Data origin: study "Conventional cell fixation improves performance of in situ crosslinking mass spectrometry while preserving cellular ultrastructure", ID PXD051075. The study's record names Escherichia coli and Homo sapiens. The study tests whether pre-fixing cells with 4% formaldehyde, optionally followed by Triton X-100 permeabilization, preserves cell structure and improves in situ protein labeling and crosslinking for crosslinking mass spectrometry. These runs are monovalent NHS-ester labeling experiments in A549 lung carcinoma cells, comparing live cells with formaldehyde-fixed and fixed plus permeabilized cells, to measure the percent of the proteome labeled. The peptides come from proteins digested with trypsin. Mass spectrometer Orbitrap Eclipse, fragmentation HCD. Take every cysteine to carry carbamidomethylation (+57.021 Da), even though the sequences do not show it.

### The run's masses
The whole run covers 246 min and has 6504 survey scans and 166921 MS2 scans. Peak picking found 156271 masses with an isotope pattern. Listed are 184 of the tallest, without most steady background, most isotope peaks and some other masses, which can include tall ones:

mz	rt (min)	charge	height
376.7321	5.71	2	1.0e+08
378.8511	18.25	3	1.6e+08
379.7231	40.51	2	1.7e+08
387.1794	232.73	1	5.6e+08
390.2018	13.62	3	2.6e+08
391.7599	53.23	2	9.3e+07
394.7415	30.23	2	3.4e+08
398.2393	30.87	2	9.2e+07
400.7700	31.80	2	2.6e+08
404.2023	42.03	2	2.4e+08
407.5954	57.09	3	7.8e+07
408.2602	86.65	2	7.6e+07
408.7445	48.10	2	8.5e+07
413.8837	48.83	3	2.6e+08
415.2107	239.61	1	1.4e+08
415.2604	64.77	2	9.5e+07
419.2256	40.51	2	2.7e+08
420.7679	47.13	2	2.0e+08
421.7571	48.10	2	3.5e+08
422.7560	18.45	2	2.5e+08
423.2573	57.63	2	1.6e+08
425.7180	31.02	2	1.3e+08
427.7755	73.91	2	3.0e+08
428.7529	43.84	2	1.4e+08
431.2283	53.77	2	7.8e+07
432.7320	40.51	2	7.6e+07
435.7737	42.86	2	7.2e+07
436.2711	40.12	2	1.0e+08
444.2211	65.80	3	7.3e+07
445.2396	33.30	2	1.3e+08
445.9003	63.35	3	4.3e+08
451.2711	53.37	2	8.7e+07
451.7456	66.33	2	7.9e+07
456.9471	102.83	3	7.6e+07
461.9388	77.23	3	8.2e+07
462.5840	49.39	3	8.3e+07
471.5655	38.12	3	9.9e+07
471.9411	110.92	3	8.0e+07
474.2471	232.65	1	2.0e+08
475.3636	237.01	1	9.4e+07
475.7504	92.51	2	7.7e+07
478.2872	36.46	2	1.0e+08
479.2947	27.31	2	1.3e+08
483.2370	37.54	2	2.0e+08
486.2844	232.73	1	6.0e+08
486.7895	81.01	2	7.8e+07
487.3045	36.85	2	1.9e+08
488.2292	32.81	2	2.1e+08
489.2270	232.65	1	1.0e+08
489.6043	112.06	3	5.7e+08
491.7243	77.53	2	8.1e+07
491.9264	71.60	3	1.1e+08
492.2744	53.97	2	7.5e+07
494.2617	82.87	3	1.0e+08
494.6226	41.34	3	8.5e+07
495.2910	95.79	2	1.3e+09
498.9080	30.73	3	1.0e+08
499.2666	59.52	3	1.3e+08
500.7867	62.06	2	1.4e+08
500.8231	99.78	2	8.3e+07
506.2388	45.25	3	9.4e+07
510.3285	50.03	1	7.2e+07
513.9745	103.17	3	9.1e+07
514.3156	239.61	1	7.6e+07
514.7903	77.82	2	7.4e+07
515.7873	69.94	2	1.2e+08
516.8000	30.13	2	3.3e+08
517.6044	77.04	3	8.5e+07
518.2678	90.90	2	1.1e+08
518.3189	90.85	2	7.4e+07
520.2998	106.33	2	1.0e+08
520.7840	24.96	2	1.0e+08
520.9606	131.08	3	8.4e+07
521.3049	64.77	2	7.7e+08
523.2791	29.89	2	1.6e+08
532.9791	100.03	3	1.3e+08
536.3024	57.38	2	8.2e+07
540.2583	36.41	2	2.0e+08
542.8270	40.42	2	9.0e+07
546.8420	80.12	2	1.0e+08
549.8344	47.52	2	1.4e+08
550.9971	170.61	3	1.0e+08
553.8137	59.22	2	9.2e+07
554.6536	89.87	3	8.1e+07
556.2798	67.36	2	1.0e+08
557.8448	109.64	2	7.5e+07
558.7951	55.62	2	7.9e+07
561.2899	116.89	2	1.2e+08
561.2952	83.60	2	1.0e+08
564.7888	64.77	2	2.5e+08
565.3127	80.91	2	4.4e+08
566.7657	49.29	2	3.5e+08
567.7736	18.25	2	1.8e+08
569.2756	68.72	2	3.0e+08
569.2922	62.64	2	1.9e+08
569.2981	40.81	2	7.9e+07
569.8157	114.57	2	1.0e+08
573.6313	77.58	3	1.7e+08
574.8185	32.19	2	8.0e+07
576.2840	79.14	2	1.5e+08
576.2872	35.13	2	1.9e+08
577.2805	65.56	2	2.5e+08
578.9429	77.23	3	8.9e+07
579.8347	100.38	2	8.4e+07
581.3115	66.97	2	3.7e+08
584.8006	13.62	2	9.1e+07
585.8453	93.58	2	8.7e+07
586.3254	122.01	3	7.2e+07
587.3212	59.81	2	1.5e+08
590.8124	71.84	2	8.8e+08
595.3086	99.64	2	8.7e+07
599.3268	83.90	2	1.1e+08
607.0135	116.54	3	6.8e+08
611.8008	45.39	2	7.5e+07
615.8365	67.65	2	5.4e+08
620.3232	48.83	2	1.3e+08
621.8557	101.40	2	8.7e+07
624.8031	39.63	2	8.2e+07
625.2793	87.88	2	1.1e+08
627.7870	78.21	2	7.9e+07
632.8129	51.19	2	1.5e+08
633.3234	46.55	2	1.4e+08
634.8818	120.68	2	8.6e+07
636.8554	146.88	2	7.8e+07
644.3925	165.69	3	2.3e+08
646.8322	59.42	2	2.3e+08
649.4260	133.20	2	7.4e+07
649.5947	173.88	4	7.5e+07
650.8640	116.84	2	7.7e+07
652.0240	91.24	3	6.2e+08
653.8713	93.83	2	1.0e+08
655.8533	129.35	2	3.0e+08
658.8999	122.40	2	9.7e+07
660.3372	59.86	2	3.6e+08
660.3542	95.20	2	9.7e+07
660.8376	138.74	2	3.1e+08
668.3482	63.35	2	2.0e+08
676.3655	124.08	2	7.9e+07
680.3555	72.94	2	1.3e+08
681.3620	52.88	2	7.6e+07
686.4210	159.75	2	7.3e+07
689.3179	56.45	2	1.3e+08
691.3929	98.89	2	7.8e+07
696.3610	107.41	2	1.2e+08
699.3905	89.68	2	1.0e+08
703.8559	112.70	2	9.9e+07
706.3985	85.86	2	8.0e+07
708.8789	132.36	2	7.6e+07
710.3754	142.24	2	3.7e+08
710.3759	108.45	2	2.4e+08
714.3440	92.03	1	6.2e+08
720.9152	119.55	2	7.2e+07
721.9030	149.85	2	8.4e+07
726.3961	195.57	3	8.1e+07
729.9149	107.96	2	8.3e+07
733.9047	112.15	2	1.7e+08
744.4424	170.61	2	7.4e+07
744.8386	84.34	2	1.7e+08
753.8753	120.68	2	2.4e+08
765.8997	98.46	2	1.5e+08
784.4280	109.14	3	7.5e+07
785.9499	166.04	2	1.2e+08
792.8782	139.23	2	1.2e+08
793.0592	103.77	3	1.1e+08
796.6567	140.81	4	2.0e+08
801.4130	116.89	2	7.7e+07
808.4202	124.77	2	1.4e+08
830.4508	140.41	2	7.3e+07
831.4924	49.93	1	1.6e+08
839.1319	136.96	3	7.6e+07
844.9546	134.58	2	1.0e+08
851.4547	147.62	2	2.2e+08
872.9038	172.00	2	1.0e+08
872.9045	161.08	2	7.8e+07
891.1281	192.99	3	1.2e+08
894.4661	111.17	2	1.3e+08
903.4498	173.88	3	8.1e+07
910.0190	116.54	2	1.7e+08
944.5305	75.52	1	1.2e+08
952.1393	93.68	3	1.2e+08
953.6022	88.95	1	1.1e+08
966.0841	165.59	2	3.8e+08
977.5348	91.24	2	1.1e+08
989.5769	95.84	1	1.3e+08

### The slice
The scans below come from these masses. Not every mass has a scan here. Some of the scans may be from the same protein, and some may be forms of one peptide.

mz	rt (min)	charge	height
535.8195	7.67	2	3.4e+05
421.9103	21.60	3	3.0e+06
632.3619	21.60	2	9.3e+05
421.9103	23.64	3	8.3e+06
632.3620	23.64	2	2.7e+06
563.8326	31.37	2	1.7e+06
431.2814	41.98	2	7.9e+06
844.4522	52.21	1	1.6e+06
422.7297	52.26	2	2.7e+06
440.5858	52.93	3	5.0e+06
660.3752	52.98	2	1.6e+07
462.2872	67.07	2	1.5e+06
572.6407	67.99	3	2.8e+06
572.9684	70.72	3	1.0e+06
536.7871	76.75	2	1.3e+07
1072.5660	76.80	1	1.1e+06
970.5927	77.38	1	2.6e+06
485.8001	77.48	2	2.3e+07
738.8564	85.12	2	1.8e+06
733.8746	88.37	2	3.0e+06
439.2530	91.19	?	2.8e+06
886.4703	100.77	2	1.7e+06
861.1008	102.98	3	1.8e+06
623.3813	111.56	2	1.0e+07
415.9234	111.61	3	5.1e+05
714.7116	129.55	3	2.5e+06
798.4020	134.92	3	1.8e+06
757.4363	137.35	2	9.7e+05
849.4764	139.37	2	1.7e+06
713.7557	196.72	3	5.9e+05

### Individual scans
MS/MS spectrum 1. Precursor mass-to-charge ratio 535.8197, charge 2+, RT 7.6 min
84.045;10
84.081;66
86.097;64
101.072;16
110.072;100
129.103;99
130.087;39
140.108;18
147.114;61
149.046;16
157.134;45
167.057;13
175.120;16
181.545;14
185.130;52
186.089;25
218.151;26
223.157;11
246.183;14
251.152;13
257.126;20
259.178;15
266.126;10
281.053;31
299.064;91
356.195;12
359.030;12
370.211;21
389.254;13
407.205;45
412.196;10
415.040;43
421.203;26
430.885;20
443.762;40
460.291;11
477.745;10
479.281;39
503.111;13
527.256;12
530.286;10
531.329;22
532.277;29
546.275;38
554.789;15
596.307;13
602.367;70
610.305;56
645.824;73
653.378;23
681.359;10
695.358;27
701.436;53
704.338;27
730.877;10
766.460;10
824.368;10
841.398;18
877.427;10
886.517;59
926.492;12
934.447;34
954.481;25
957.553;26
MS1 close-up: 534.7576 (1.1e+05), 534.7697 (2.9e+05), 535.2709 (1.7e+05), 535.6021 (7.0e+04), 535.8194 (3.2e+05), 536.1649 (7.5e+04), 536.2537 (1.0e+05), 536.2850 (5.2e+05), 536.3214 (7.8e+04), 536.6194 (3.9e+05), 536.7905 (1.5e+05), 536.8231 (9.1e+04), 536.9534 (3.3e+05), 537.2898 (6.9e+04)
ID: IAGQVAAANKK (99%)
Assigned peaks: Q-NH3 immonium (84.045), K-NH3 immonium (84.081), L/I immonium (86.097), Q immonium (101.072), y1-H2O (129.103), y1-NH3 (130.087), y1 (147.114), a2 (157.134), b2 (185.130), internal AGQ (257.126), internal AGQV (356.195), b4 (370.211), y3 (389.254), y9 2+ (443.762), y4 (460.291), y10 2+ (479.281), y5 (531.329), y6 (602.367), y7 (701.436), y9 (886.517), y10 (957.553)

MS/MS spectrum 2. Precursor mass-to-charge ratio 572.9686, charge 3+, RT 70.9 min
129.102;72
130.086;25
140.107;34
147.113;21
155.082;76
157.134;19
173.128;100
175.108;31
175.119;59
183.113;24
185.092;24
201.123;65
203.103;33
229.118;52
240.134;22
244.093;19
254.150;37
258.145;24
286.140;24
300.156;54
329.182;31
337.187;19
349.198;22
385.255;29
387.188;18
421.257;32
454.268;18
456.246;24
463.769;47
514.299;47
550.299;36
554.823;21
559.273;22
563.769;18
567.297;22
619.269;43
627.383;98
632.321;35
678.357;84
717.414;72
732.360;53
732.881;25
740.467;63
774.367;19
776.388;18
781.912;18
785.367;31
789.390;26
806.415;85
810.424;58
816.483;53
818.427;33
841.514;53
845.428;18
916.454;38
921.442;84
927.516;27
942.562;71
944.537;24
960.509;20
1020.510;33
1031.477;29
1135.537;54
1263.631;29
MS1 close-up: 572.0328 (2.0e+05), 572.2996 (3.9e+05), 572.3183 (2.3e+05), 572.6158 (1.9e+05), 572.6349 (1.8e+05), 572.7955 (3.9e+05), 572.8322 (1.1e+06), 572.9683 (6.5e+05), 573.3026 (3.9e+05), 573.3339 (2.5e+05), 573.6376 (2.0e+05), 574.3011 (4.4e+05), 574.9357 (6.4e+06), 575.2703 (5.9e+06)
ID: PGVTVKDVN[+0.9840]QQEFVR (99%)
Assigned peaks: b2 (155.082), y1 (175.119), internal GVT-H2O (240.134), b3 (254.150), internal GVT (258.145), b4-H2O (337.187), b7 2+ (349.198), y3 (421.257), b5 (454.268), b9 2+ (456.246), y4 (550.299), y9-H2O 2+ (559.273), prec-NH3 3+ (567.297), y10 2+ (632.321), y5 (678.357), y13 2+ (781.912), y6-NH3 (789.390), y6 (806.415), y14 2+ (810.424), y7 (921.442), y8 (1020.510), y9 (1135.537), y10 (1263.631)

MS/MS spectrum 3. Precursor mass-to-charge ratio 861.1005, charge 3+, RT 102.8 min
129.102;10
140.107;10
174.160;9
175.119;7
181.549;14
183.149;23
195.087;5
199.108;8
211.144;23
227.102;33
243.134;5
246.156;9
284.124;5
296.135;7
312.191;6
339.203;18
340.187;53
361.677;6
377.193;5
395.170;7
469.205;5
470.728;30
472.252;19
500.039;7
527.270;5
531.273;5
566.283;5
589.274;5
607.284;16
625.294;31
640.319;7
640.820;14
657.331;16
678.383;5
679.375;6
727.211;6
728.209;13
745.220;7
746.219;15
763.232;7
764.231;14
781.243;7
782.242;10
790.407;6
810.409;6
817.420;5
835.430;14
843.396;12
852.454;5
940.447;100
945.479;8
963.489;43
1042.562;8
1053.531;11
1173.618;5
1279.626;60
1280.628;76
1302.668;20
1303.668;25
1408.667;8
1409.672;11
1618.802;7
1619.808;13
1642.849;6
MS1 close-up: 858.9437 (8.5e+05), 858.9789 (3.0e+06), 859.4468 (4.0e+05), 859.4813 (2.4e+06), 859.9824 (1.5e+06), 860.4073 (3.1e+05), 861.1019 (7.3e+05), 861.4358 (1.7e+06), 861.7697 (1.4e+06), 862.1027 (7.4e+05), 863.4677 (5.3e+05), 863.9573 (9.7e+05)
ID: GHTVTEPIQPLEPELPGEGQPEAR (99%)
Assigned peaks: y1 (175.119), internal PI-CO (183.149), b2 (195.087), internal EP-CO (199.108), internal PI (211.144), internal EP (227.102), internal LE (243.134), y2 (246.156), internal PGE (284.124), b3 (296.135), internal PIQ (339.203), internal EPI (340.187), b7 2+ (361.677), b4-H2O (377.193), internal PGEGQ (469.205), y9 2+ (470.728), y4 (472.252), y10 2+ (527.270), internal PLEPE (566.283), b6-H2O (607.284), b6 (625.294), y12 2+ (640.319), y6 (657.331), internal PIQPLE (678.383), b8-H2O (817.420), b8 (835.430), y8 (843.396), y9 (940.447), b9-H2O (945.479), b9 (963.489), y10 (1053.531), b11 (1173.618), y12 (1279.626), y12 iso1 (1280.628), b12 (1302.668), b12 iso1 (1303.668), y13 (1408.667), y13 iso1 (1409.672), y15 (1618.802), y15 iso1 (1619.808)

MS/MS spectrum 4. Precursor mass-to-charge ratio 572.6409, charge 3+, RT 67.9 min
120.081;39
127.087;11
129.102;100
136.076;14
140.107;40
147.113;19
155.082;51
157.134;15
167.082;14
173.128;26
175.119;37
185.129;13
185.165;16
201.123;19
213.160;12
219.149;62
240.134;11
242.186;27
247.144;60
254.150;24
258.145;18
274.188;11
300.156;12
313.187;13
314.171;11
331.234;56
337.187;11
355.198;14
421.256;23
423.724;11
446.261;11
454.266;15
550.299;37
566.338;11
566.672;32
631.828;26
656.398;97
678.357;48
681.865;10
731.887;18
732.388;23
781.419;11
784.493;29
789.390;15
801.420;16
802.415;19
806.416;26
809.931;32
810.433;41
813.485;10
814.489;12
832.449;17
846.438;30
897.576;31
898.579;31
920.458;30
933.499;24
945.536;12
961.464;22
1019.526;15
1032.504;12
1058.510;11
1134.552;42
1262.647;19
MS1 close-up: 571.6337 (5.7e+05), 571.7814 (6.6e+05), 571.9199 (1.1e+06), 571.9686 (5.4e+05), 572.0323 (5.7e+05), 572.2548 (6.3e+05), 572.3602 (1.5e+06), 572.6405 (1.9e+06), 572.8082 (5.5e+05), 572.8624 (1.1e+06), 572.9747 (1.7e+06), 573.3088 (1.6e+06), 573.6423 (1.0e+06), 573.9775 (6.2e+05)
Relative to scan 2, the neutral mass is about 0.98 Da lighter. The peaks in common include scan 2's b2, b3, b5, y1, y3, y4, y5 and y6. Moved by the same mass, divided by the ion's charge: that scan's y7 to 920.458, y8 to 1019.526, y9 to 1134.552, y10 to 1262.647, y10 2+ to 631.828.
ID: PGVTVKDVNQQEFVR (99%)
Assigned peaks: F immonium (120.081), a2 (127.087), b2 (155.082), y1 (175.119), internal GVT-H2O (240.134), b3 (254.150), internal GVT (258.145), y2 (274.188), b4-H2O (337.187), b4 (355.198), y3 (421.256), b5 (454.266), y4 (550.299), y10 2+ (631.828), y5 (678.357), y12 2+ (731.887), y12 2+ iso1 (732.388), y13 2+ (781.419), y6-NH3 (789.390), y14-NH3 2+ (801.420), y6 (806.416), y14 2+ (809.931), y14 2+ iso1 (810.433), y7 (920.458), y8 (1019.526), y9 (1134.552), y10 (1262.647)

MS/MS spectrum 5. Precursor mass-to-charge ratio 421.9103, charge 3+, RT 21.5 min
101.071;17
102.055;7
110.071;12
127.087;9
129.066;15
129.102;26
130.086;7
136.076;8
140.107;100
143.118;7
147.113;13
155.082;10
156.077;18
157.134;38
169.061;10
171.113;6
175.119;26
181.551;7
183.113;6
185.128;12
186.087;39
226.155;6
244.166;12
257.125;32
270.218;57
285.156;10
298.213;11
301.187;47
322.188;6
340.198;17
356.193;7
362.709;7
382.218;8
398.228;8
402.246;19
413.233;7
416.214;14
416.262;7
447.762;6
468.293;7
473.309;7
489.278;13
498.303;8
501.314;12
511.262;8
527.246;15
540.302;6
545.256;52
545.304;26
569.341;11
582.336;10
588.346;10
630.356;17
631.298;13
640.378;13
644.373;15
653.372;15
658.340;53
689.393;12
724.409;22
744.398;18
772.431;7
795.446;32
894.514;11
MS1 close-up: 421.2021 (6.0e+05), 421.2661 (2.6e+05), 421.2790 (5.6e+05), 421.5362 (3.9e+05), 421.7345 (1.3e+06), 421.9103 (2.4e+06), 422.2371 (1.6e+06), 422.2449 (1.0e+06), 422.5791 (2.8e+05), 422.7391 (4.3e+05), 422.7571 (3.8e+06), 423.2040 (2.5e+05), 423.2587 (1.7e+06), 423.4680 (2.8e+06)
Compared with scan 1, this peptide measures about 193.08 Da heavier. The peaks in common include that scan's b2. Moved by the same mass: that scan's y1 to 340.198 (y2 here), y3 to 582.336 (y4 here), y4 to 653.372 (y5 here), y5 to 724.409 (y6 here), y6 to 795.446 (y7 here).
ID: IAGQVAAANKK[+56.0262]H (90%)
Assigned peaks: Q immonium (101.071), H immonium (110.071), y1 (156.077), a2 (157.134), b2 (185.128), internal AGQ (257.125), internal GQV (285.156), y2-H2O (322.188), y2 (340.198), internal AGQV (356.193), y6 2+ (362.709), y7 2+ (398.228), y8 2+ (447.762), y3 (468.293), internal ANKK[+56.0262] (498.303), y10 2+ (540.302), y4 (582.336), y5 (653.372), y6 (724.409), y7 (795.446), y8 (894.514)

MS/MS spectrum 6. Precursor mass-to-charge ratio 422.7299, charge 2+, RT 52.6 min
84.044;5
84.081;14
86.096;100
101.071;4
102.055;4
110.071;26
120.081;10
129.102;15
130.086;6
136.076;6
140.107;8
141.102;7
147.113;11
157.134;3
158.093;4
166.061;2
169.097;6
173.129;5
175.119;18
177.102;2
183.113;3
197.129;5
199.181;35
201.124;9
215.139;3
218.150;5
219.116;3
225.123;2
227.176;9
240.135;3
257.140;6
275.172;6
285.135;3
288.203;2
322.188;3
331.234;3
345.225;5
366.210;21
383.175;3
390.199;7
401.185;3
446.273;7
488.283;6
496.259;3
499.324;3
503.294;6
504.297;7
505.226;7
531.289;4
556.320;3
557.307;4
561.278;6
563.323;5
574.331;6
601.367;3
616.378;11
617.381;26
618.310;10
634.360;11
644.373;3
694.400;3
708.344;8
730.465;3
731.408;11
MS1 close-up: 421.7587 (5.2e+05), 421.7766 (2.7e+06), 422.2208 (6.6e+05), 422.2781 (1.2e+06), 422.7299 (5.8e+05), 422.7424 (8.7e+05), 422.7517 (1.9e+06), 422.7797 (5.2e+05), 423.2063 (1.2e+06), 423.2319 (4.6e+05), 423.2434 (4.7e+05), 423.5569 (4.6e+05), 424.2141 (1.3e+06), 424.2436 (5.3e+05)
ID: GDALEALR (95%)
Assigned peaks: E-H2O immonium (84.044), L/I immonium (86.096), E immonium (102.055), y1-NH3 (158.093), y1 (175.119), y2 (288.203), y4 (488.283), y5 (601.367)
Probable co-eluting peptide: IPAMTIAK (2+), giving y1 (147.113), y2 (218.150), y3 (331.234), y5 (563.323), y6 (634.360), y7 (731.408)

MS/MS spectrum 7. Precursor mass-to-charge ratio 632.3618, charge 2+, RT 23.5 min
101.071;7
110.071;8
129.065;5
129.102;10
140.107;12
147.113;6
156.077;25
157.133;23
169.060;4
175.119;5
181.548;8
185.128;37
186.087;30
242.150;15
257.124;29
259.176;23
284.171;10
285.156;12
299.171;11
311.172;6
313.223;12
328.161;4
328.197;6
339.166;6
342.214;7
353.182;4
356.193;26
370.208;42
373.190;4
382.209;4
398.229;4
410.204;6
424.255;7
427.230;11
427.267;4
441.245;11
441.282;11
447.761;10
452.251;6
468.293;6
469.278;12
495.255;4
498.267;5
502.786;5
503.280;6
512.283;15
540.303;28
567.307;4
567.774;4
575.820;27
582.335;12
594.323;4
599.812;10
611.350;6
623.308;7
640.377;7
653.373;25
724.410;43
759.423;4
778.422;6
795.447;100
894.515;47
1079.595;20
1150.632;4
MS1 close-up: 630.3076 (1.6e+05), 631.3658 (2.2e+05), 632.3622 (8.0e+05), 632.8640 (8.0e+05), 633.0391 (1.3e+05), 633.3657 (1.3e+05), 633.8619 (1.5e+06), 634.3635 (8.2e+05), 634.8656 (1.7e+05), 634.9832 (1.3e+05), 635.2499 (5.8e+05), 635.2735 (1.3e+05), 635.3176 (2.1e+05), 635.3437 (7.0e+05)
The same neutral mass as scan 5, at another charge, but 2 min later. A modification may sit on another residue here, which would move the fragments between the two sites. Recurring here: that scan's y3, y4, y5, y6, y7, y7 2+, y8 and y8 2+.
ID: IAGQVAAANK[+56.0262]KH (85%) / another sequence or form (15%)
Assigned peaks: Q immonium (101.071), H immonium (110.071), internal AG (129.065), y1 (156.077), a2 (157.133), b2 (185.128), internal GQ (186.087), b3 (242.150), internal AGQ (257.124), y2 (284.171), internal GQV (285.156), internal NK[+56.0262] (299.171), internal K[+56.0262]K (313.223), internal AAAN (328.161), a4 (342.214), b4-NH3 (353.182), internal AGQV (356.193), b4 (370.208), y7 2+ (398.229), internal NK[+56.0262]K (427.267), internal AANK[+56.0262] (441.245), a5 (441.282), y8 2+ (447.761), b5-NH3 (452.251), y3 (468.293), b5 (469.278), y9-NH3 2+ (503.280), y11-NH3 2+ (567.307), y11 2+ (575.820), y4 (582.335), b7-NH3 (594.323), b7 (611.350), y5 (653.373), y6 (724.410), b9-H2O (778.422), y7 (795.447), y8 (894.515), y10 (1079.595), y11 (1150.632)

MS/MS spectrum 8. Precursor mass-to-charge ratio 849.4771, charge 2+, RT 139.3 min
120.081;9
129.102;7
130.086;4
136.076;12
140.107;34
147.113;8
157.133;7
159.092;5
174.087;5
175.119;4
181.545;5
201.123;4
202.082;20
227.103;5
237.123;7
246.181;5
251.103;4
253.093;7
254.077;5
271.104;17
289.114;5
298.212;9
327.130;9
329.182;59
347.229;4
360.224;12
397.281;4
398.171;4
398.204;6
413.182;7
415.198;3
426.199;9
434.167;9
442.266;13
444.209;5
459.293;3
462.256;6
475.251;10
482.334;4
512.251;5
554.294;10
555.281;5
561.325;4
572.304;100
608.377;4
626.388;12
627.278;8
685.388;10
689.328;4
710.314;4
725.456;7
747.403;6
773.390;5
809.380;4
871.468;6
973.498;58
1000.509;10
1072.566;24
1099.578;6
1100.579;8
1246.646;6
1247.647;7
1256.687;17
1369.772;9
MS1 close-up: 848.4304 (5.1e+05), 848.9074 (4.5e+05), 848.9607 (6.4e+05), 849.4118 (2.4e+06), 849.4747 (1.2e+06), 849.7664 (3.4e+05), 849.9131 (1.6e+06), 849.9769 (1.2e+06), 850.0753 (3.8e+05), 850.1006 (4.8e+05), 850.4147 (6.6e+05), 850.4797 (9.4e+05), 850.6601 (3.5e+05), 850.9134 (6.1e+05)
ID: SGK[+56.0262]LK[+56.0262]VPEWVDTVK (90%)
Assigned peaks: y1-H2O (129.102), y1-NH3 (130.086), y1 (147.113), W immonium (159.092), y2 (246.181), b3 (329.182), y3 (347.229), internal LK[+56.0262]V (397.281), internal PEW (413.182), internal EWV (415.198), b4 (442.266), y4 (462.256), internal K[+56.0262]LK[+56.0262] (482.334), internal VPEW (512.251), y5 (561.325), b5-H2O (608.377), b5 (626.388), internal PEWVD (627.278), y11 2+ (685.388), b6 (725.456), y6 (747.403), y8 (973.498), y9 (1072.566), y10 (1256.687), y11 (1369.772)

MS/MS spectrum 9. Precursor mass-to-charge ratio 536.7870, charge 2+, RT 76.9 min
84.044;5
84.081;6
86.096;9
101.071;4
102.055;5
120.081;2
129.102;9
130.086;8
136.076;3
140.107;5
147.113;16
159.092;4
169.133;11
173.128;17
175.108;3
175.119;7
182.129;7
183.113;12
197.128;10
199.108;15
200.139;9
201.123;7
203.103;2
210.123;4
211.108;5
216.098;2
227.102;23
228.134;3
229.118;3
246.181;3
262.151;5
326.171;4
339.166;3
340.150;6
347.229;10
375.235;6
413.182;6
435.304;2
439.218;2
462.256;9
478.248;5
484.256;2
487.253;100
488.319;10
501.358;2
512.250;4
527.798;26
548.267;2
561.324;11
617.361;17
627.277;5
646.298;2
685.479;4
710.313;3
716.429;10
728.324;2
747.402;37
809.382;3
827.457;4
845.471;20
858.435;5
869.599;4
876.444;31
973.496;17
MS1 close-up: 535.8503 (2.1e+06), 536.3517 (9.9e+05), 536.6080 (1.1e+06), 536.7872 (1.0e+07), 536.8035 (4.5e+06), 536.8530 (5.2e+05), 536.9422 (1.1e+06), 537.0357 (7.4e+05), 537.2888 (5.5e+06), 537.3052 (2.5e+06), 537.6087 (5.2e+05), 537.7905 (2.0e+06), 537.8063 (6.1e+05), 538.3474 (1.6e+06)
Compared with scan 8, the neutral mass is about 625.38 Da lighter. The peaks in common include that scan's y1, y2, y3, y4, y5, y6 and y8.
ID: VPEWVDTVK (99%)
Assigned peaks: E-H2O immonium (84.044), K-NH3 immonium (84.081), E immonium (102.055), y1-H2O (129.102), y1-NH3 (130.086), y1 (147.113), W immonium (159.092), a2 (169.133), internal TV-CO (173.128), internal TV-H2O (183.113), b2 (197.128), internal PE-CO (199.108), internal TV (201.123), internal PE (227.102), y2 (246.181), b3 (326.171), y3 (347.229), internal PEW (413.182), y4 (462.256), y8-H2O 2+ (478.248), a4 (484.256), y8 2+ (487.253), b4 (512.250), y5 (561.324), internal PEWVD (627.277), internal PEWVDT (728.324), y6 (747.402), b7-H2O (809.382), y7-H2O (858.435), y7 (876.444), y8 (973.496)
Probable co-eluting peptide: QVEVELLSR (2+), giving y1 (175.119), b2 (228.134), y2 (262.151), y3 (375.235), y4 (488.319), y5 (617.361), y6 (716.429), y7 (845.471)

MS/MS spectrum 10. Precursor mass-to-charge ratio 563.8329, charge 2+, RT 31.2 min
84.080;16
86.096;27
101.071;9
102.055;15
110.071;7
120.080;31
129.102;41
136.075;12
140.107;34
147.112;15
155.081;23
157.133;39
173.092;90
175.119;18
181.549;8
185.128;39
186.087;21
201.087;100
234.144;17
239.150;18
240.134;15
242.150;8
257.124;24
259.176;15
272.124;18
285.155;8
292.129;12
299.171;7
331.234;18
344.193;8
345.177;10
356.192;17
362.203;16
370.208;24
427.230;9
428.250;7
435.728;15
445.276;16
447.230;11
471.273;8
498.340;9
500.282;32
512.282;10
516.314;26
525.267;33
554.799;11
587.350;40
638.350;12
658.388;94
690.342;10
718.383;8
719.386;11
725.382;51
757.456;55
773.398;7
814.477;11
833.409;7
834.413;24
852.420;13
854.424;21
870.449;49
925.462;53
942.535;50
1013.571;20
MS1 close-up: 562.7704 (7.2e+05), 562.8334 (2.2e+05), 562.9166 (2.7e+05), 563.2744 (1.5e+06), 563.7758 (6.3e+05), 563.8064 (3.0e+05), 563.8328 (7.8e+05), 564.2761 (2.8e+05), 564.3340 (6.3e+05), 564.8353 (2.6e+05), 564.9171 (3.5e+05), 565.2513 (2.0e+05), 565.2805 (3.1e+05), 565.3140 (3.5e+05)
Compared with scan 1, the neutral mass is about 56.03 Da heavier. Recurring here: scan 1's b2, b4 and y1. Shifted by that mass: scan 1's y3 to 445.276, y4 to 516.314, y5 to 587.350, y6 to 658.388, y7 to 757.456.
ID: IAGQVAAANK[+56.0262]K (90%)
Assigned peaks: K-NH3 immonium (84.080), L/I immonium (86.096), Q immonium (101.071), y1-H2O (129.102), y1 (147.112), a2 (157.133), b2 (185.128), b3 (242.150), internal AGQ (257.124), internal GQV (285.155), internal QVA (299.171), y2 (331.234), internal AGQV (356.192), b4 (370.208), y3-NH3 (428.250), y3 (445.276), y4 (516.314), y5 (587.350), y6 (658.388), y7 (757.456), y9 (942.535), y10 (1013.571)

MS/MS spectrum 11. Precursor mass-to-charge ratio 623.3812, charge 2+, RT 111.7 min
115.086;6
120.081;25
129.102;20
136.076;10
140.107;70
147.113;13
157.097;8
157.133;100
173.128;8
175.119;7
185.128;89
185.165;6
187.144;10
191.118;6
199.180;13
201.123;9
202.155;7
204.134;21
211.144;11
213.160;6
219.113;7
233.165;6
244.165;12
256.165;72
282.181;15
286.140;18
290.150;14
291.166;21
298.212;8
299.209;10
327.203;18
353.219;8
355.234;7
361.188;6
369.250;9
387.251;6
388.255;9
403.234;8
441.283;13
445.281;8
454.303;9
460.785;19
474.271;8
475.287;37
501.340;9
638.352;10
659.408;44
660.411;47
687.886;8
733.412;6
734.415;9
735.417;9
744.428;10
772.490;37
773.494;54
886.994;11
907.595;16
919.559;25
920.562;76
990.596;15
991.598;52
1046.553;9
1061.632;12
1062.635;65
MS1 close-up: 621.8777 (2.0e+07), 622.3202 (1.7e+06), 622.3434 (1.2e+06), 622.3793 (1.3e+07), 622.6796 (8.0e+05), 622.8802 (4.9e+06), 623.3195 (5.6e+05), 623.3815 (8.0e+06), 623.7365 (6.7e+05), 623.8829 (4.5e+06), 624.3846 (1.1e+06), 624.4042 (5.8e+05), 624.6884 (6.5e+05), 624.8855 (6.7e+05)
ID: ALAAFLK[+56.0262]K[+56.0262]SGK (90%)
Assigned peaks: F immonium (120.081), y1-H2O (129.102), y1 (147.113), a2 (157.133), b2 (185.128), internal AF-CO (191.118), y2 (204.134), internal AF (219.113), b3 (256.165), internal AAF (290.150), y3 (291.166), internal LK[+56.0262] (298.212), a4 (299.209), b4 (327.203), internal K[+56.0262]K[+56.0262] (369.250), internal LAAF (403.234), internal FLK[+56.0262] (445.281), b5 (474.271), y4 (475.287), y5 (659.408), y6 (772.490), y7 (919.559), y8 (990.596), y9 (1061.632)

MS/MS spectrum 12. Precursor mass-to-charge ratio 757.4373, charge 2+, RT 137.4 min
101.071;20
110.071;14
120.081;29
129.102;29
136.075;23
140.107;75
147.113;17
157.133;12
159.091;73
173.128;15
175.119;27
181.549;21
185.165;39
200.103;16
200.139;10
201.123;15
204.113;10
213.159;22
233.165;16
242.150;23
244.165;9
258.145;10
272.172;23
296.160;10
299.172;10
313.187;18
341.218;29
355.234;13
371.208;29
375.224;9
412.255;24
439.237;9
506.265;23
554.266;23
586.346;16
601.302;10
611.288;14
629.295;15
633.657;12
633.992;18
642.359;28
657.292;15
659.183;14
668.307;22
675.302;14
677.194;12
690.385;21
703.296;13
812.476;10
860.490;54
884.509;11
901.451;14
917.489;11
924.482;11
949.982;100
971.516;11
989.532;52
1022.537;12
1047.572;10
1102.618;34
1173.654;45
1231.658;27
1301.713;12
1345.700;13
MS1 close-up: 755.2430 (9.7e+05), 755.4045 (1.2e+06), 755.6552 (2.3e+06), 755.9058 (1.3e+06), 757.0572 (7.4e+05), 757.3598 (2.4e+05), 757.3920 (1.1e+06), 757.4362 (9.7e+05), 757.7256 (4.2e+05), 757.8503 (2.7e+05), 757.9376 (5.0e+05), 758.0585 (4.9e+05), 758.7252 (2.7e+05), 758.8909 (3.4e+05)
ID: VLQALEGLK[+56.0262]MVEK (90%)
Assigned peaks: Q immonium (101.071), y1-H2O (129.102), y1 (147.113), a2 (185.165), b2 (213.159), y2-H2O (258.145), internal LQA (313.187), b3 (341.218), internal GLK[+56.0262] (355.234), y3 (375.224), b4 (412.255), y4 (506.265), y11-H2O 2+ (642.359), y5 (690.385), y7 (860.490), y8-H2O (971.516), y8 (989.532), y9 (1102.618), y10 (1173.654), y11 (1301.713)

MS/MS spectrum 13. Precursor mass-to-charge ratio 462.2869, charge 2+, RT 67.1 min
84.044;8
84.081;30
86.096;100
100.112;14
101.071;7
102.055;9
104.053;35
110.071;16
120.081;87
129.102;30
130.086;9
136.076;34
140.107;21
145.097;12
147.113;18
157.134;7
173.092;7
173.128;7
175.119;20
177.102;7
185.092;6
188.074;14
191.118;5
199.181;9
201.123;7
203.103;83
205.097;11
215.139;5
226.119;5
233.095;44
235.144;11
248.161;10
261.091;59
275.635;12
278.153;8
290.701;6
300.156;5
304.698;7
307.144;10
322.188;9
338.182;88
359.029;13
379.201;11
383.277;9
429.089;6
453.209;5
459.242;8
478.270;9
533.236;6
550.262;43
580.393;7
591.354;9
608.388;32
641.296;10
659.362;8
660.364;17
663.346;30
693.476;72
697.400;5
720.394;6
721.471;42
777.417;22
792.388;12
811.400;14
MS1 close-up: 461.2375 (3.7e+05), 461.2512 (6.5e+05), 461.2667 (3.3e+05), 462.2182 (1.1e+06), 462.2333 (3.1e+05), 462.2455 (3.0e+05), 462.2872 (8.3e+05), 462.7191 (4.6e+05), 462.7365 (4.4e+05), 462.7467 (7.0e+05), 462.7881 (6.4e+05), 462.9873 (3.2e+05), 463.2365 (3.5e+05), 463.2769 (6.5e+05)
ID: LLRPQLPS (95%)
Assigned peaks: Q-NH3 immonium (84.044), L/I immonium (86.096), Q immonium (101.071), y2-H2O (185.092), a2 (199.181), y2 (203.103), b5 2+ (304.698), b3 (383.277), a5 (580.393), b5 (608.388), a6 (693.476), y6 (697.400), b6 (721.471)
Probable co-eluting peptide: FGELVMTK (2+), giving y1 (147.113), b2 (205.097), y2 (248.161), y3 (379.201), y4 (478.270), y5 (591.354), y6 (720.394), y7 (777.417)

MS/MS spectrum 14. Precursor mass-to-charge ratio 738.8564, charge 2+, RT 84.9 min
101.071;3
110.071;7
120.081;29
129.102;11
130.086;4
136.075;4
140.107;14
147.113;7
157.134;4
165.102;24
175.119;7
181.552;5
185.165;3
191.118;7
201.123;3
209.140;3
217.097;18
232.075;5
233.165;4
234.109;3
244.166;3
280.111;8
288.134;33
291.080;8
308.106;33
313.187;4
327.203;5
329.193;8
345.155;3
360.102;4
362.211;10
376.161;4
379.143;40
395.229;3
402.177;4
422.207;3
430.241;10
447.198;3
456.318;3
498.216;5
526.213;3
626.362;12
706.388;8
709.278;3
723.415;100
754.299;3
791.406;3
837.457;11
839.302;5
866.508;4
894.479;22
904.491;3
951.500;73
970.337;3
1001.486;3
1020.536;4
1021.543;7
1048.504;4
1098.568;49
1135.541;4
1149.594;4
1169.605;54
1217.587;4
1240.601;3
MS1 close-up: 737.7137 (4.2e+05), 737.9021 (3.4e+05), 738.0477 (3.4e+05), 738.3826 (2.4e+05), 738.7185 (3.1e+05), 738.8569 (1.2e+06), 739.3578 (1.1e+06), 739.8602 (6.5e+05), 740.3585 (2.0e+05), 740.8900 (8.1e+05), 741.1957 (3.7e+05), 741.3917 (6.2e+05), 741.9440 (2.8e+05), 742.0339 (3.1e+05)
ID: FCAFGGNPPVTGPR (99%)
Assigned peaks: F immonium (120.081), y1 (175.119), internal VT (201.123), internal CA (232.075), a2 (280.111), b2 (308.106), y3 (329.193), y7 2+ (362.211), internal FGGN (376.161), b3 (379.143), internal PPVT (395.229), y4 (430.241), a4 (498.216), b4 (526.213), y6 (626.362), y7-NH3 (706.388), y7 (723.415), b7 (754.299), y8 (837.457), y9 (894.479), y10 (951.500), y11 (1098.568), y12 (1169.605)

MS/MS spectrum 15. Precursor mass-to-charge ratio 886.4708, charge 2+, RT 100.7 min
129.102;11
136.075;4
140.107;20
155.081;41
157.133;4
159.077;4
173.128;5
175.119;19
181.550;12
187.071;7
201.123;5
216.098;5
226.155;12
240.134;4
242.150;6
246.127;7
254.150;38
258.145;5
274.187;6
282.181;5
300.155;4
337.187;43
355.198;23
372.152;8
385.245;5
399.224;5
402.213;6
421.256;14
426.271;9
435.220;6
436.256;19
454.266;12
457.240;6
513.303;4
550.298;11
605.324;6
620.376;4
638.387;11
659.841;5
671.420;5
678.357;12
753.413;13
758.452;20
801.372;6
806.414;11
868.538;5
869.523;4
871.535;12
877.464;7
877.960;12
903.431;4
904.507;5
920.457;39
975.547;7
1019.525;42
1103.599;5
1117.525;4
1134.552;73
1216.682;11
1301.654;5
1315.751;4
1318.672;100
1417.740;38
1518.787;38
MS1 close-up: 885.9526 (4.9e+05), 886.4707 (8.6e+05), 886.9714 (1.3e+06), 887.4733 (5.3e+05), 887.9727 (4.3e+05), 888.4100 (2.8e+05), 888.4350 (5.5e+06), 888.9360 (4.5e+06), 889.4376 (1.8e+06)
Relative to scan 4, the neutral mass is about 56.03 Da heavier. Recurring here: scan 4's y2, y3, y4, y5, y6, y7, y8 and y9. Moved by the same mass, divided by the ion's charge: that scan's y10 to 1318.672, y10 2+ to 659.841.
ID: PGVTVK[+56.0262]DVNQQEFVR (90%)
Assigned peaks: b2 (155.081), internal VT-CO (173.128), y1 (175.119), internal VT (201.123), a3 (226.155), internal GVT-H2O (240.134), b3 (254.150), internal GVT (258.145), y2 (274.187), internal K[+56.0262]D (300.155), b4-H2O (337.187), b4 (355.198), internal TVK[+56.0262] (385.245), internal VK[+56.0262]D (399.224), y3 (421.256), a5 (426.271), b5-H2O (436.256), b5 (454.266), y4 (550.298), b6-H2O (620.376), b6 (638.387), y10 2+ (659.841), y5 (678.357), b7 (753.413), y6 (806.414), prec-H2O 2+ (877.464), prec-NH3 2+ (877.960), y7-NH3 (903.431), y7 (920.457), y8 (1019.525), y9-NH3 (1117.525), y9 (1134.552), y10-NH3 (1301.654), y10 (1318.672), y11 (1417.740), y12 (1518.787)

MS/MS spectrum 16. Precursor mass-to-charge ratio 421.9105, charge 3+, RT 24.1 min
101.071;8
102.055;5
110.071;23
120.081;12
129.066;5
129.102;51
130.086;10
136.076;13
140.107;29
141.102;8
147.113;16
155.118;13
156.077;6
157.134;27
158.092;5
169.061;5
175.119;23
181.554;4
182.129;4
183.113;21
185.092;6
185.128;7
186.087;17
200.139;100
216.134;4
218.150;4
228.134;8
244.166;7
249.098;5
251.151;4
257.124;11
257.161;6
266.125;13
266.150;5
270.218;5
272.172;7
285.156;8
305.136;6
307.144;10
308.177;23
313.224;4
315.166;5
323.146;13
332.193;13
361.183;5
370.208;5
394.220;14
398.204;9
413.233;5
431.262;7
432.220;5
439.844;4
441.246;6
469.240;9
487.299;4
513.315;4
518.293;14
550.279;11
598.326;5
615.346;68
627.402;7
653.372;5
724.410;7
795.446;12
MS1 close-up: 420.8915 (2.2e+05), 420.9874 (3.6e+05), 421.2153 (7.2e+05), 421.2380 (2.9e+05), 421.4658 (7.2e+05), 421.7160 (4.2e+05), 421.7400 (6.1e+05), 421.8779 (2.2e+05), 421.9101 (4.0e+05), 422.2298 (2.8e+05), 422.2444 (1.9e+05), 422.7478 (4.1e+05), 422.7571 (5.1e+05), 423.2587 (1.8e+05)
ID: IAGQVAAANK[+56.0262]KH (20%) / IAGQVAAANKK[+56.0262]H (20%) / another sequence or form (60%)
The fragments leave the site open.
Assigned peaks, taking the likeliest candidate: Q immonium (101.071), H immonium (110.071), y1 (156.077), a2 (157.134), b2 (185.128), b4 (370.208), y5 (653.372), y6 (724.410), y7 (795.446)

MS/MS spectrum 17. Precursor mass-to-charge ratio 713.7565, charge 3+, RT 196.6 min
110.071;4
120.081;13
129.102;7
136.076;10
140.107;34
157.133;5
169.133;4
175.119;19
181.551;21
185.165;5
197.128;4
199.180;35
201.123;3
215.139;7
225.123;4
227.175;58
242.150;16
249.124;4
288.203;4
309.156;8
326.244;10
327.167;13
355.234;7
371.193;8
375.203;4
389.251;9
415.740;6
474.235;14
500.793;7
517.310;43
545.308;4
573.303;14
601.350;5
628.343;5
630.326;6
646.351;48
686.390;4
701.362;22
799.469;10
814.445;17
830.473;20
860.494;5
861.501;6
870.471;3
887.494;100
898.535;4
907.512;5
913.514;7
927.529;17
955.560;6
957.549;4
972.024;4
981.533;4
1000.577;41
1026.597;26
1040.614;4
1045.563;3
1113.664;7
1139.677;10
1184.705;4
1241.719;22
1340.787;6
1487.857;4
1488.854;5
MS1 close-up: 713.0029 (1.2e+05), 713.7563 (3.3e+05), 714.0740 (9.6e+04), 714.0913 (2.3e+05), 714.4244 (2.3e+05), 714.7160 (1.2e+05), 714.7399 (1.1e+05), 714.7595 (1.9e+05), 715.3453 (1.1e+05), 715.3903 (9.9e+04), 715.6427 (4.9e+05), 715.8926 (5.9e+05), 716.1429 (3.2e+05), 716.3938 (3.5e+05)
ID: LLVPTQFVGAIIGK[+56.0262]EGATIR (90%)
Assigned peaks: F immonium (120.081), internal VP-CO (169.133), y1 (175.119), internal VP (197.128), a2 (199.180), internal TI (215.139), b2 (227.175), internal GK[+56.0262] (242.150), y2 (288.203), internal PTQ-H2O (309.156), b3 (326.244), internal PTQ (327.167), internal IGK[+56.0262] (355.234), internal GK[+56.0262]E (371.193), internal QFV (375.203), y3 (389.251), y7 2+ (415.740), internal PTQF (474.235), y9 2+ (500.793), y5 (517.310), internal PTQFV (573.303), y6-H2O (628.343), internal PTQFVG (630.326), y6 (646.351), b7 (799.469), y7 (830.473), y8-NH3 (870.471), y8 (887.494), b8 (898.535), y17 2+ (907.512), b9 (955.560), y9 (1000.577), b10 (1026.597), y10 (1113.664), b11 (1139.677), y11 (1184.705), y12 (1241.719), y13 (1340.787), y14 (1487.857), y14 iso1 (1488.854)

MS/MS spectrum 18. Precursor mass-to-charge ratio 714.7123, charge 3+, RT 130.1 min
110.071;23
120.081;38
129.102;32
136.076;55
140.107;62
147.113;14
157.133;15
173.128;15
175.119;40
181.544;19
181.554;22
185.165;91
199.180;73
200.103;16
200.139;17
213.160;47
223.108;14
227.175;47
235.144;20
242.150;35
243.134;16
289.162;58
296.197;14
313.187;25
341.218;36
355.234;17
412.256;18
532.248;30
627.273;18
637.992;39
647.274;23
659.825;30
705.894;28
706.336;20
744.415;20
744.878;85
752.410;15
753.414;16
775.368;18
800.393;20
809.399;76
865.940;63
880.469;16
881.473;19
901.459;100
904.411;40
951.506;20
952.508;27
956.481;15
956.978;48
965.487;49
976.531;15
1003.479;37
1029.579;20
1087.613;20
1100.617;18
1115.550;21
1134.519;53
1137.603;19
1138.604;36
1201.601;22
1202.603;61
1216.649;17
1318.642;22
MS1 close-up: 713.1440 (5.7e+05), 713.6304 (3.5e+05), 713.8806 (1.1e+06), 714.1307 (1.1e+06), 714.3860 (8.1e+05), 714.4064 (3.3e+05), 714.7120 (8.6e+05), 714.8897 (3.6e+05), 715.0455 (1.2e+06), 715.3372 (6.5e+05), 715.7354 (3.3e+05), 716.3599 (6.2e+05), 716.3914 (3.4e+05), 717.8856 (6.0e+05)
Against scan 12, the neutral mass is about 628.26 Da heavier. Recurring here: that scan's b2, b3 and b4. Moved by the same mass: scan 12's y1 to 775.368 (y7 here), y3 to 1003.479 (y9 here), y4 to 1134.519 (y10 here), y5 to 1318.642 (y11 here).
ID: VLQALEGLK[+56.0262]MVEKDQDGGR (90%)
Assigned peaks: y1 (175.119), a2 (185.165), internal QA (200.103), b2 (213.160), internal LQ (242.150), internal LE (243.134), y3 (289.162), internal LQA (313.187), b3 (341.218), internal GLK[+56.0262] (355.234), b4 (412.256), y5 (532.248), y6 (647.274), y11 2+ (659.825), y13 2+ (744.878), y7 (775.368), y14-H2O 2+ (800.393), y14 2+ (809.399), y15 2+ (865.940), y16 2+ (901.459), y8 (904.411), y17-H2O 2+ (956.481), y17-NH3 2+ (956.978), y17 2+ (965.487), y9 (1003.479), y10 (1134.519), y11 (1318.642)

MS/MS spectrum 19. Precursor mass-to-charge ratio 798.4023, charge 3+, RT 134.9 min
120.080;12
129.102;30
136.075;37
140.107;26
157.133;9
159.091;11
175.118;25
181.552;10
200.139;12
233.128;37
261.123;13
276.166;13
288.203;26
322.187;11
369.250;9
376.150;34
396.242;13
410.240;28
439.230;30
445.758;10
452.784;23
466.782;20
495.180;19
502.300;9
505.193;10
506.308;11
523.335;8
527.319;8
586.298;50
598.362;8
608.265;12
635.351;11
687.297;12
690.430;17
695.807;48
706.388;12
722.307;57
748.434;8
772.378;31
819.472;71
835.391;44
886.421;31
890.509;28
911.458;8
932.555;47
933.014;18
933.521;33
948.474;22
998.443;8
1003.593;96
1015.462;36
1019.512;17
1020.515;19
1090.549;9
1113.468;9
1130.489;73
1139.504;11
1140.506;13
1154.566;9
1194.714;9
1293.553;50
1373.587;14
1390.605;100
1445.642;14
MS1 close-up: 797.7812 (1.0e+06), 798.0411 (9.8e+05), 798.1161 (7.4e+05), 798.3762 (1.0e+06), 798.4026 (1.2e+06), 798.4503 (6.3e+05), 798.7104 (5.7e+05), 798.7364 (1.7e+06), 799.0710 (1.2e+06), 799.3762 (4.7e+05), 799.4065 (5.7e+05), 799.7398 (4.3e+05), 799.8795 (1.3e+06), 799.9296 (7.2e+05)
ID: LAK[+56.0262]HK[+56.0262]ELAPYDENWFYTR (90%)
Assigned peaks: F immonium (120.080), Y immonium (136.075), a2 (157.133), W immonium (159.091), y1 (175.118), internal PY-CO (233.128), internal PY (261.123), y2 (276.166), internal K[+56.0262]H (322.187), b3 (369.250), internal PYD (376.150), b6 2+ (410.240), y3 (439.230), b7 2+ (466.782), b8 2+ (502.300), internal PYDE (505.193), b4 (506.308), y4 (586.298), internal K[+56.0262]HK[+56.0262]E (635.351), y10-NH3 2+ (687.297), b5 (690.430), y10 2+ (695.807), y5 (772.378), b6 (819.472), y6 (886.421), b7 (932.555), y7-NH3 (998.443), b8 (1003.593), y7 (1015.462), y8-NH3 (1113.468), y8 (1130.489), y9 (1293.553), y10-NH3 (1373.587), y10 (1390.605)

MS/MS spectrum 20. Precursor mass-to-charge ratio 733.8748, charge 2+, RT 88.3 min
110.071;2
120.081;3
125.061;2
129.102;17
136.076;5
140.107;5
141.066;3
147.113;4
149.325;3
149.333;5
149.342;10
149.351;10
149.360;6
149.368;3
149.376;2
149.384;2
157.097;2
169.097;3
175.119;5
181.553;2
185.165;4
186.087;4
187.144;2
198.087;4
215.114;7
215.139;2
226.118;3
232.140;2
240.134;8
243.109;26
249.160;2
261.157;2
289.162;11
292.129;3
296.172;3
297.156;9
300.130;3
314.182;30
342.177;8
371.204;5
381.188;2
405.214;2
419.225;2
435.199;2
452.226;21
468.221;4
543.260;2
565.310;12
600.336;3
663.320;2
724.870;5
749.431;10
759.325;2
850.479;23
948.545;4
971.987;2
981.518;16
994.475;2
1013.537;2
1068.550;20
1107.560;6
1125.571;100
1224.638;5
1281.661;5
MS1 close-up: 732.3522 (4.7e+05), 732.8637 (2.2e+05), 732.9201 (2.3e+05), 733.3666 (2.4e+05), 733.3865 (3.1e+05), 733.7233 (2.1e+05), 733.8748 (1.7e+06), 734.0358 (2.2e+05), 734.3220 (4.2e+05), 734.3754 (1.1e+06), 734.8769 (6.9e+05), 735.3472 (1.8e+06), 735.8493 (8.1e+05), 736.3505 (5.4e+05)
ID: GGAGVGSMTK[+56.0262]IYGGR (90%)
Assigned peaks: internal GV-CO (129.102), Y immonium (136.076), internal GV (157.097), y1 (175.119), b3 (186.087), y2-NH3 (215.114), y2 (232.140), b4 (243.109), y3 (289.162), a5 (314.182), b5 (342.177), b6-H2O (381.188), y4-NH3 (435.199), y4 (452.226), b7-H2O (468.221), y5 (565.310), prec-H2O 2+ (724.870), y6 (749.431), y7 (850.479), y8 (981.518), y9 (1068.550), y10-H2O (1107.560), y10 (1125.571), y11 (1224.638), y12 (1281.661)

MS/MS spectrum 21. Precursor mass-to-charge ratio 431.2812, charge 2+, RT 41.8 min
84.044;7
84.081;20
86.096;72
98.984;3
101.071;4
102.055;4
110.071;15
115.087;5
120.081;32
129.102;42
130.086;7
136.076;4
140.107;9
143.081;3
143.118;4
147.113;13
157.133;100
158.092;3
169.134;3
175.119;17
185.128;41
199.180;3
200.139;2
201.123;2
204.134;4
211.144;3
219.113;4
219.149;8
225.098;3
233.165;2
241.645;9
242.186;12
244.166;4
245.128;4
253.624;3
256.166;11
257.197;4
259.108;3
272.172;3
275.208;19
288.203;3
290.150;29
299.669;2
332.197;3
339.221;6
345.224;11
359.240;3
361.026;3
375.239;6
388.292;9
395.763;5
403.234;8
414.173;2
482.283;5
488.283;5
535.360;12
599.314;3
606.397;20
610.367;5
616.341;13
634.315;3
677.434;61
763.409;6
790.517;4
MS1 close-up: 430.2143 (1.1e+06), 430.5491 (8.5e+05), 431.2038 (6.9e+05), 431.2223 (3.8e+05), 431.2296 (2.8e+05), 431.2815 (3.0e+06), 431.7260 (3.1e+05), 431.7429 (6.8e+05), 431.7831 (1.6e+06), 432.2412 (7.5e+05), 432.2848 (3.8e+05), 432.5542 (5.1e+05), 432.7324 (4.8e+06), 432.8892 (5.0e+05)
Against scan 11, this peptide measures about 384.20 Da lighter. Recurring here: that scan's b2, b3 and y1. Shifted by that mass: that scan's y5 to 275.208 (y2 here), y6 to 388.292 (y3 here), y7 to 535.360 (y4 here), y8 to 606.397 (y5 here), y9 to 677.434 (y6 here).
ID: ALAAFLKK (99%)
Assigned peaks: K-NH3 immonium (84.081), L/I immonium (86.096), internal AA-CO (115.087), F immonium (120.081), y1-H2O (129.102), y1-NH3 (130.086), internal AA (143.081), y1 (147.113), a2 (157.133), b2 (185.128), internal AF (219.113), internal LK (242.186), b3 (256.166), y2-H2O (257.197), y2 (275.208), internal AAF (290.150), internal AFL (332.197), y6 2+ (339.221), y3 (388.292), y7 2+ (395.763), internal LAAF (403.234), y4 (535.360), y5 (606.397), y6 (677.434), y7 (790.517)

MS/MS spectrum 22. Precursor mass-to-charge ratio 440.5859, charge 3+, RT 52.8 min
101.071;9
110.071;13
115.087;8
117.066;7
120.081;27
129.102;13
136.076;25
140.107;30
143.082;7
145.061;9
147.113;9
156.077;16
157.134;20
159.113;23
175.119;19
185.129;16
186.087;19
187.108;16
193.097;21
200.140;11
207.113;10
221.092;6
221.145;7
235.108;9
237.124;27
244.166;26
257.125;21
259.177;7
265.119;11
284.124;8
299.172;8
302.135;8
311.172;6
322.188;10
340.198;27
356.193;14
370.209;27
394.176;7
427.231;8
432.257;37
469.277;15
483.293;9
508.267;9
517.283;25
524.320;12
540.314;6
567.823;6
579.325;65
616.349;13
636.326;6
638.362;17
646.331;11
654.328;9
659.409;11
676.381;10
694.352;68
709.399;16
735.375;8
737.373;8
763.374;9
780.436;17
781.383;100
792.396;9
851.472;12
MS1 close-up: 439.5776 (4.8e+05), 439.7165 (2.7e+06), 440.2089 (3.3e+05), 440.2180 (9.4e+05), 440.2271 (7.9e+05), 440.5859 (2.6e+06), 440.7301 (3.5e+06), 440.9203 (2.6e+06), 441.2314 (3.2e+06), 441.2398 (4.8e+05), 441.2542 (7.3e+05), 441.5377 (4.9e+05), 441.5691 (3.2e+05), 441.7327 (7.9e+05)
Relative to scan 5, the neutral mass is about 56.03 Da heavier. Shared peaks include scan 5's b2, y1 and y2. Shifted by that mass: that scan's y3 to 524.320, y4 to 638.362, y5 to 709.399, y6 to 780.436, y7 to 851.472.
ID: IAGQVAAANK[+56.0262]K[+56.0262]H (90%)
Assigned peaks: Q immonium (101.071), H immonium (110.071), y1 (156.077), a2 (157.134), b2 (185.129), internal AGQ (257.125), internal QVA (299.172), y4-NH3 2+ (311.172), y2-H2O (322.188), y2 (340.198), internal AGQV (356.193), b4 (370.209), b5 (469.277), internal NK[+56.0262]K[+56.0262] (483.293), y3 (524.320), b6 (540.314), y4 (638.362), y5 (709.399), y6 (780.436), y7 (851.472)

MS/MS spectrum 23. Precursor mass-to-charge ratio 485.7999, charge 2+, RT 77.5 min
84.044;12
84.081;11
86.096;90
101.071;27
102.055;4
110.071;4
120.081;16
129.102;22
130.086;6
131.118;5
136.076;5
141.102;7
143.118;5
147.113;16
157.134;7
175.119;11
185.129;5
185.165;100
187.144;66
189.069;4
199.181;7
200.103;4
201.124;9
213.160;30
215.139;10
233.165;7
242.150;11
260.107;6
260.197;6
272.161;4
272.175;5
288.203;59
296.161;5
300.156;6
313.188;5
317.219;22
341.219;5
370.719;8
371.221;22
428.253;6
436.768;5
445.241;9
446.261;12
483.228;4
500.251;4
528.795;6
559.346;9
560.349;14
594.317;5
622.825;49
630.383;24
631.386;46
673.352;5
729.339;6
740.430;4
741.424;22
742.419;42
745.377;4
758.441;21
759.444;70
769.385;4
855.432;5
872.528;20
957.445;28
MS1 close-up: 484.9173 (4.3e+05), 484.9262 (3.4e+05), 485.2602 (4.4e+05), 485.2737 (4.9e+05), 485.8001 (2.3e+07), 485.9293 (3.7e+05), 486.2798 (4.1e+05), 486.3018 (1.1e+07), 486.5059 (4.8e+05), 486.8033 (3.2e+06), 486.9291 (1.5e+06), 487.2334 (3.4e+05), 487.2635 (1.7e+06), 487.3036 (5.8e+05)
Against scan 12, this peptide measures about 543.27 Da lighter. Shared peaks include that scan's b2, b3 and y1. Shifted by that mass: scan 12's y7 to 317.219 (y3 here), y8 to 446.261 (y4 here), y9 to 559.346 (y5 here), y10 to 630.383 (y6 here), y11 to 758.441 (y7 here).
ID: VLQALEGLK (99%)
Assigned peaks: E-H2O immonium (84.044), K-NH3 immonium (84.081), L/I immonium (86.096), Q immonium (101.071), E immonium (102.055), y1-H2O (129.102), y1-NH3 (130.086), y1 (147.113), a2 (185.165), b2 (213.160), y2 (260.197), internal LEG (300.156), internal LQA (313.188), y3 (317.219), b3 (341.219), y7-H2O 2+ (370.719), y4-H2O (428.253), y4 (446.261), y5 (559.346), y6 (630.383), y7-H2O (740.430), y7 (758.441)

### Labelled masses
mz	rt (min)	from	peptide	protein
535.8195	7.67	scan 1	IAGQVAAANKK	RPS19
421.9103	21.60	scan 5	IAGQVAAANKK[+56.0262]H	RPS19
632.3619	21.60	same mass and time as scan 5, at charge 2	IAGQVAAANKK[+56.0262]H	RPS19
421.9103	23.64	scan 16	IAGQVAAANK[+56.0262]KH (only a guess)	RPS19, if the peptide is right
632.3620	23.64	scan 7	IAGQVAAANK[+56.0262]KH	RPS19
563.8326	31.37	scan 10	IAGQVAAANK[+56.0262]K	RPS19
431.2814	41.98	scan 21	ALAAFLKK	RPS19
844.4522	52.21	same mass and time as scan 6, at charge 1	GDALEALR	UBAC2
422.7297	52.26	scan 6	GDALEALR	UBAC2
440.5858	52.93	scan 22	IAGQVAAANK[+56.0262]K[+56.0262]H	RPS19
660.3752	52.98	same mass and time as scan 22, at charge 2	IAGQVAAANK[+56.0262]K[+56.0262]H	RPS19
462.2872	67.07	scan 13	LLRPQLPS	VPS13C
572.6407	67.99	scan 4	PGVTVKDVNQQEFVR	RPS19
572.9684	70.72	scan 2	PGVTVKDVN[+0.9840]QQEFVR	RPS19
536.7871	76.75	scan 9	VPEWVDTVK	RPS19
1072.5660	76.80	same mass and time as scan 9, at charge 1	VPEWVDTVK	RPS19
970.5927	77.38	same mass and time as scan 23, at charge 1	VLQALEGLK	RPS19
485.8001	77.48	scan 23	VLQALEGLK	RPS19
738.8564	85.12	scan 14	FCAFGGNPPVTGPR	POLR1G
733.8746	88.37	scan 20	GGAGVGSMTK[+56.0262]IYGGR	RPS19
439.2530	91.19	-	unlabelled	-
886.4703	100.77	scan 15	PGVTVK[+56.0262]DVNQQEFVR	RPS19
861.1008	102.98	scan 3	GHTVTEPIQPLEPELPGEGQPEAR	POLR1G
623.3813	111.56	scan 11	ALAAFLK[+56.0262]K[+56.0262]SGK	RPS19
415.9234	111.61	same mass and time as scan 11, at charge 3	ALAAFLK[+56.0262]K[+56.0262]SGK	RPS19
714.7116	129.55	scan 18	VLQALEGLK[+56.0262]MVEKDQDGGR	RPS19
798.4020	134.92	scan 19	LAK[+56.0262]HK[+56.0262]ELAPYDENWFYTR	RPS19
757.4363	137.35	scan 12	VLQALEGLK[+56.0262]MVEK	RPS19
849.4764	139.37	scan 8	SGK[+56.0262]LK[+56.0262]VPEWVDTVK	RPS19
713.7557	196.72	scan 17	LLVPTQFVGAIIGK[+56.0262]EGATIR	IGF2BP3

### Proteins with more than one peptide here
- Scans 1, 2, 4, 5, 7, 8, 9, 10, 11, 12, 15, 18, 19, 20, 21, 22 and 23: 12 peptides of Small ribosomal subunit protein eS19 (RPS19, P39019). These scans cover residues 2-56, 68-82, 103-121 and 134-145 of its 145 residues. Scan 16 may belong here too.
- Scans 3 and 14: 2 peptides of DNA-directed RNA polymerase I subunit RPA34 (POLR1G, O15446). These scans cover residues 149-162 and 431-454 of its 510 residues.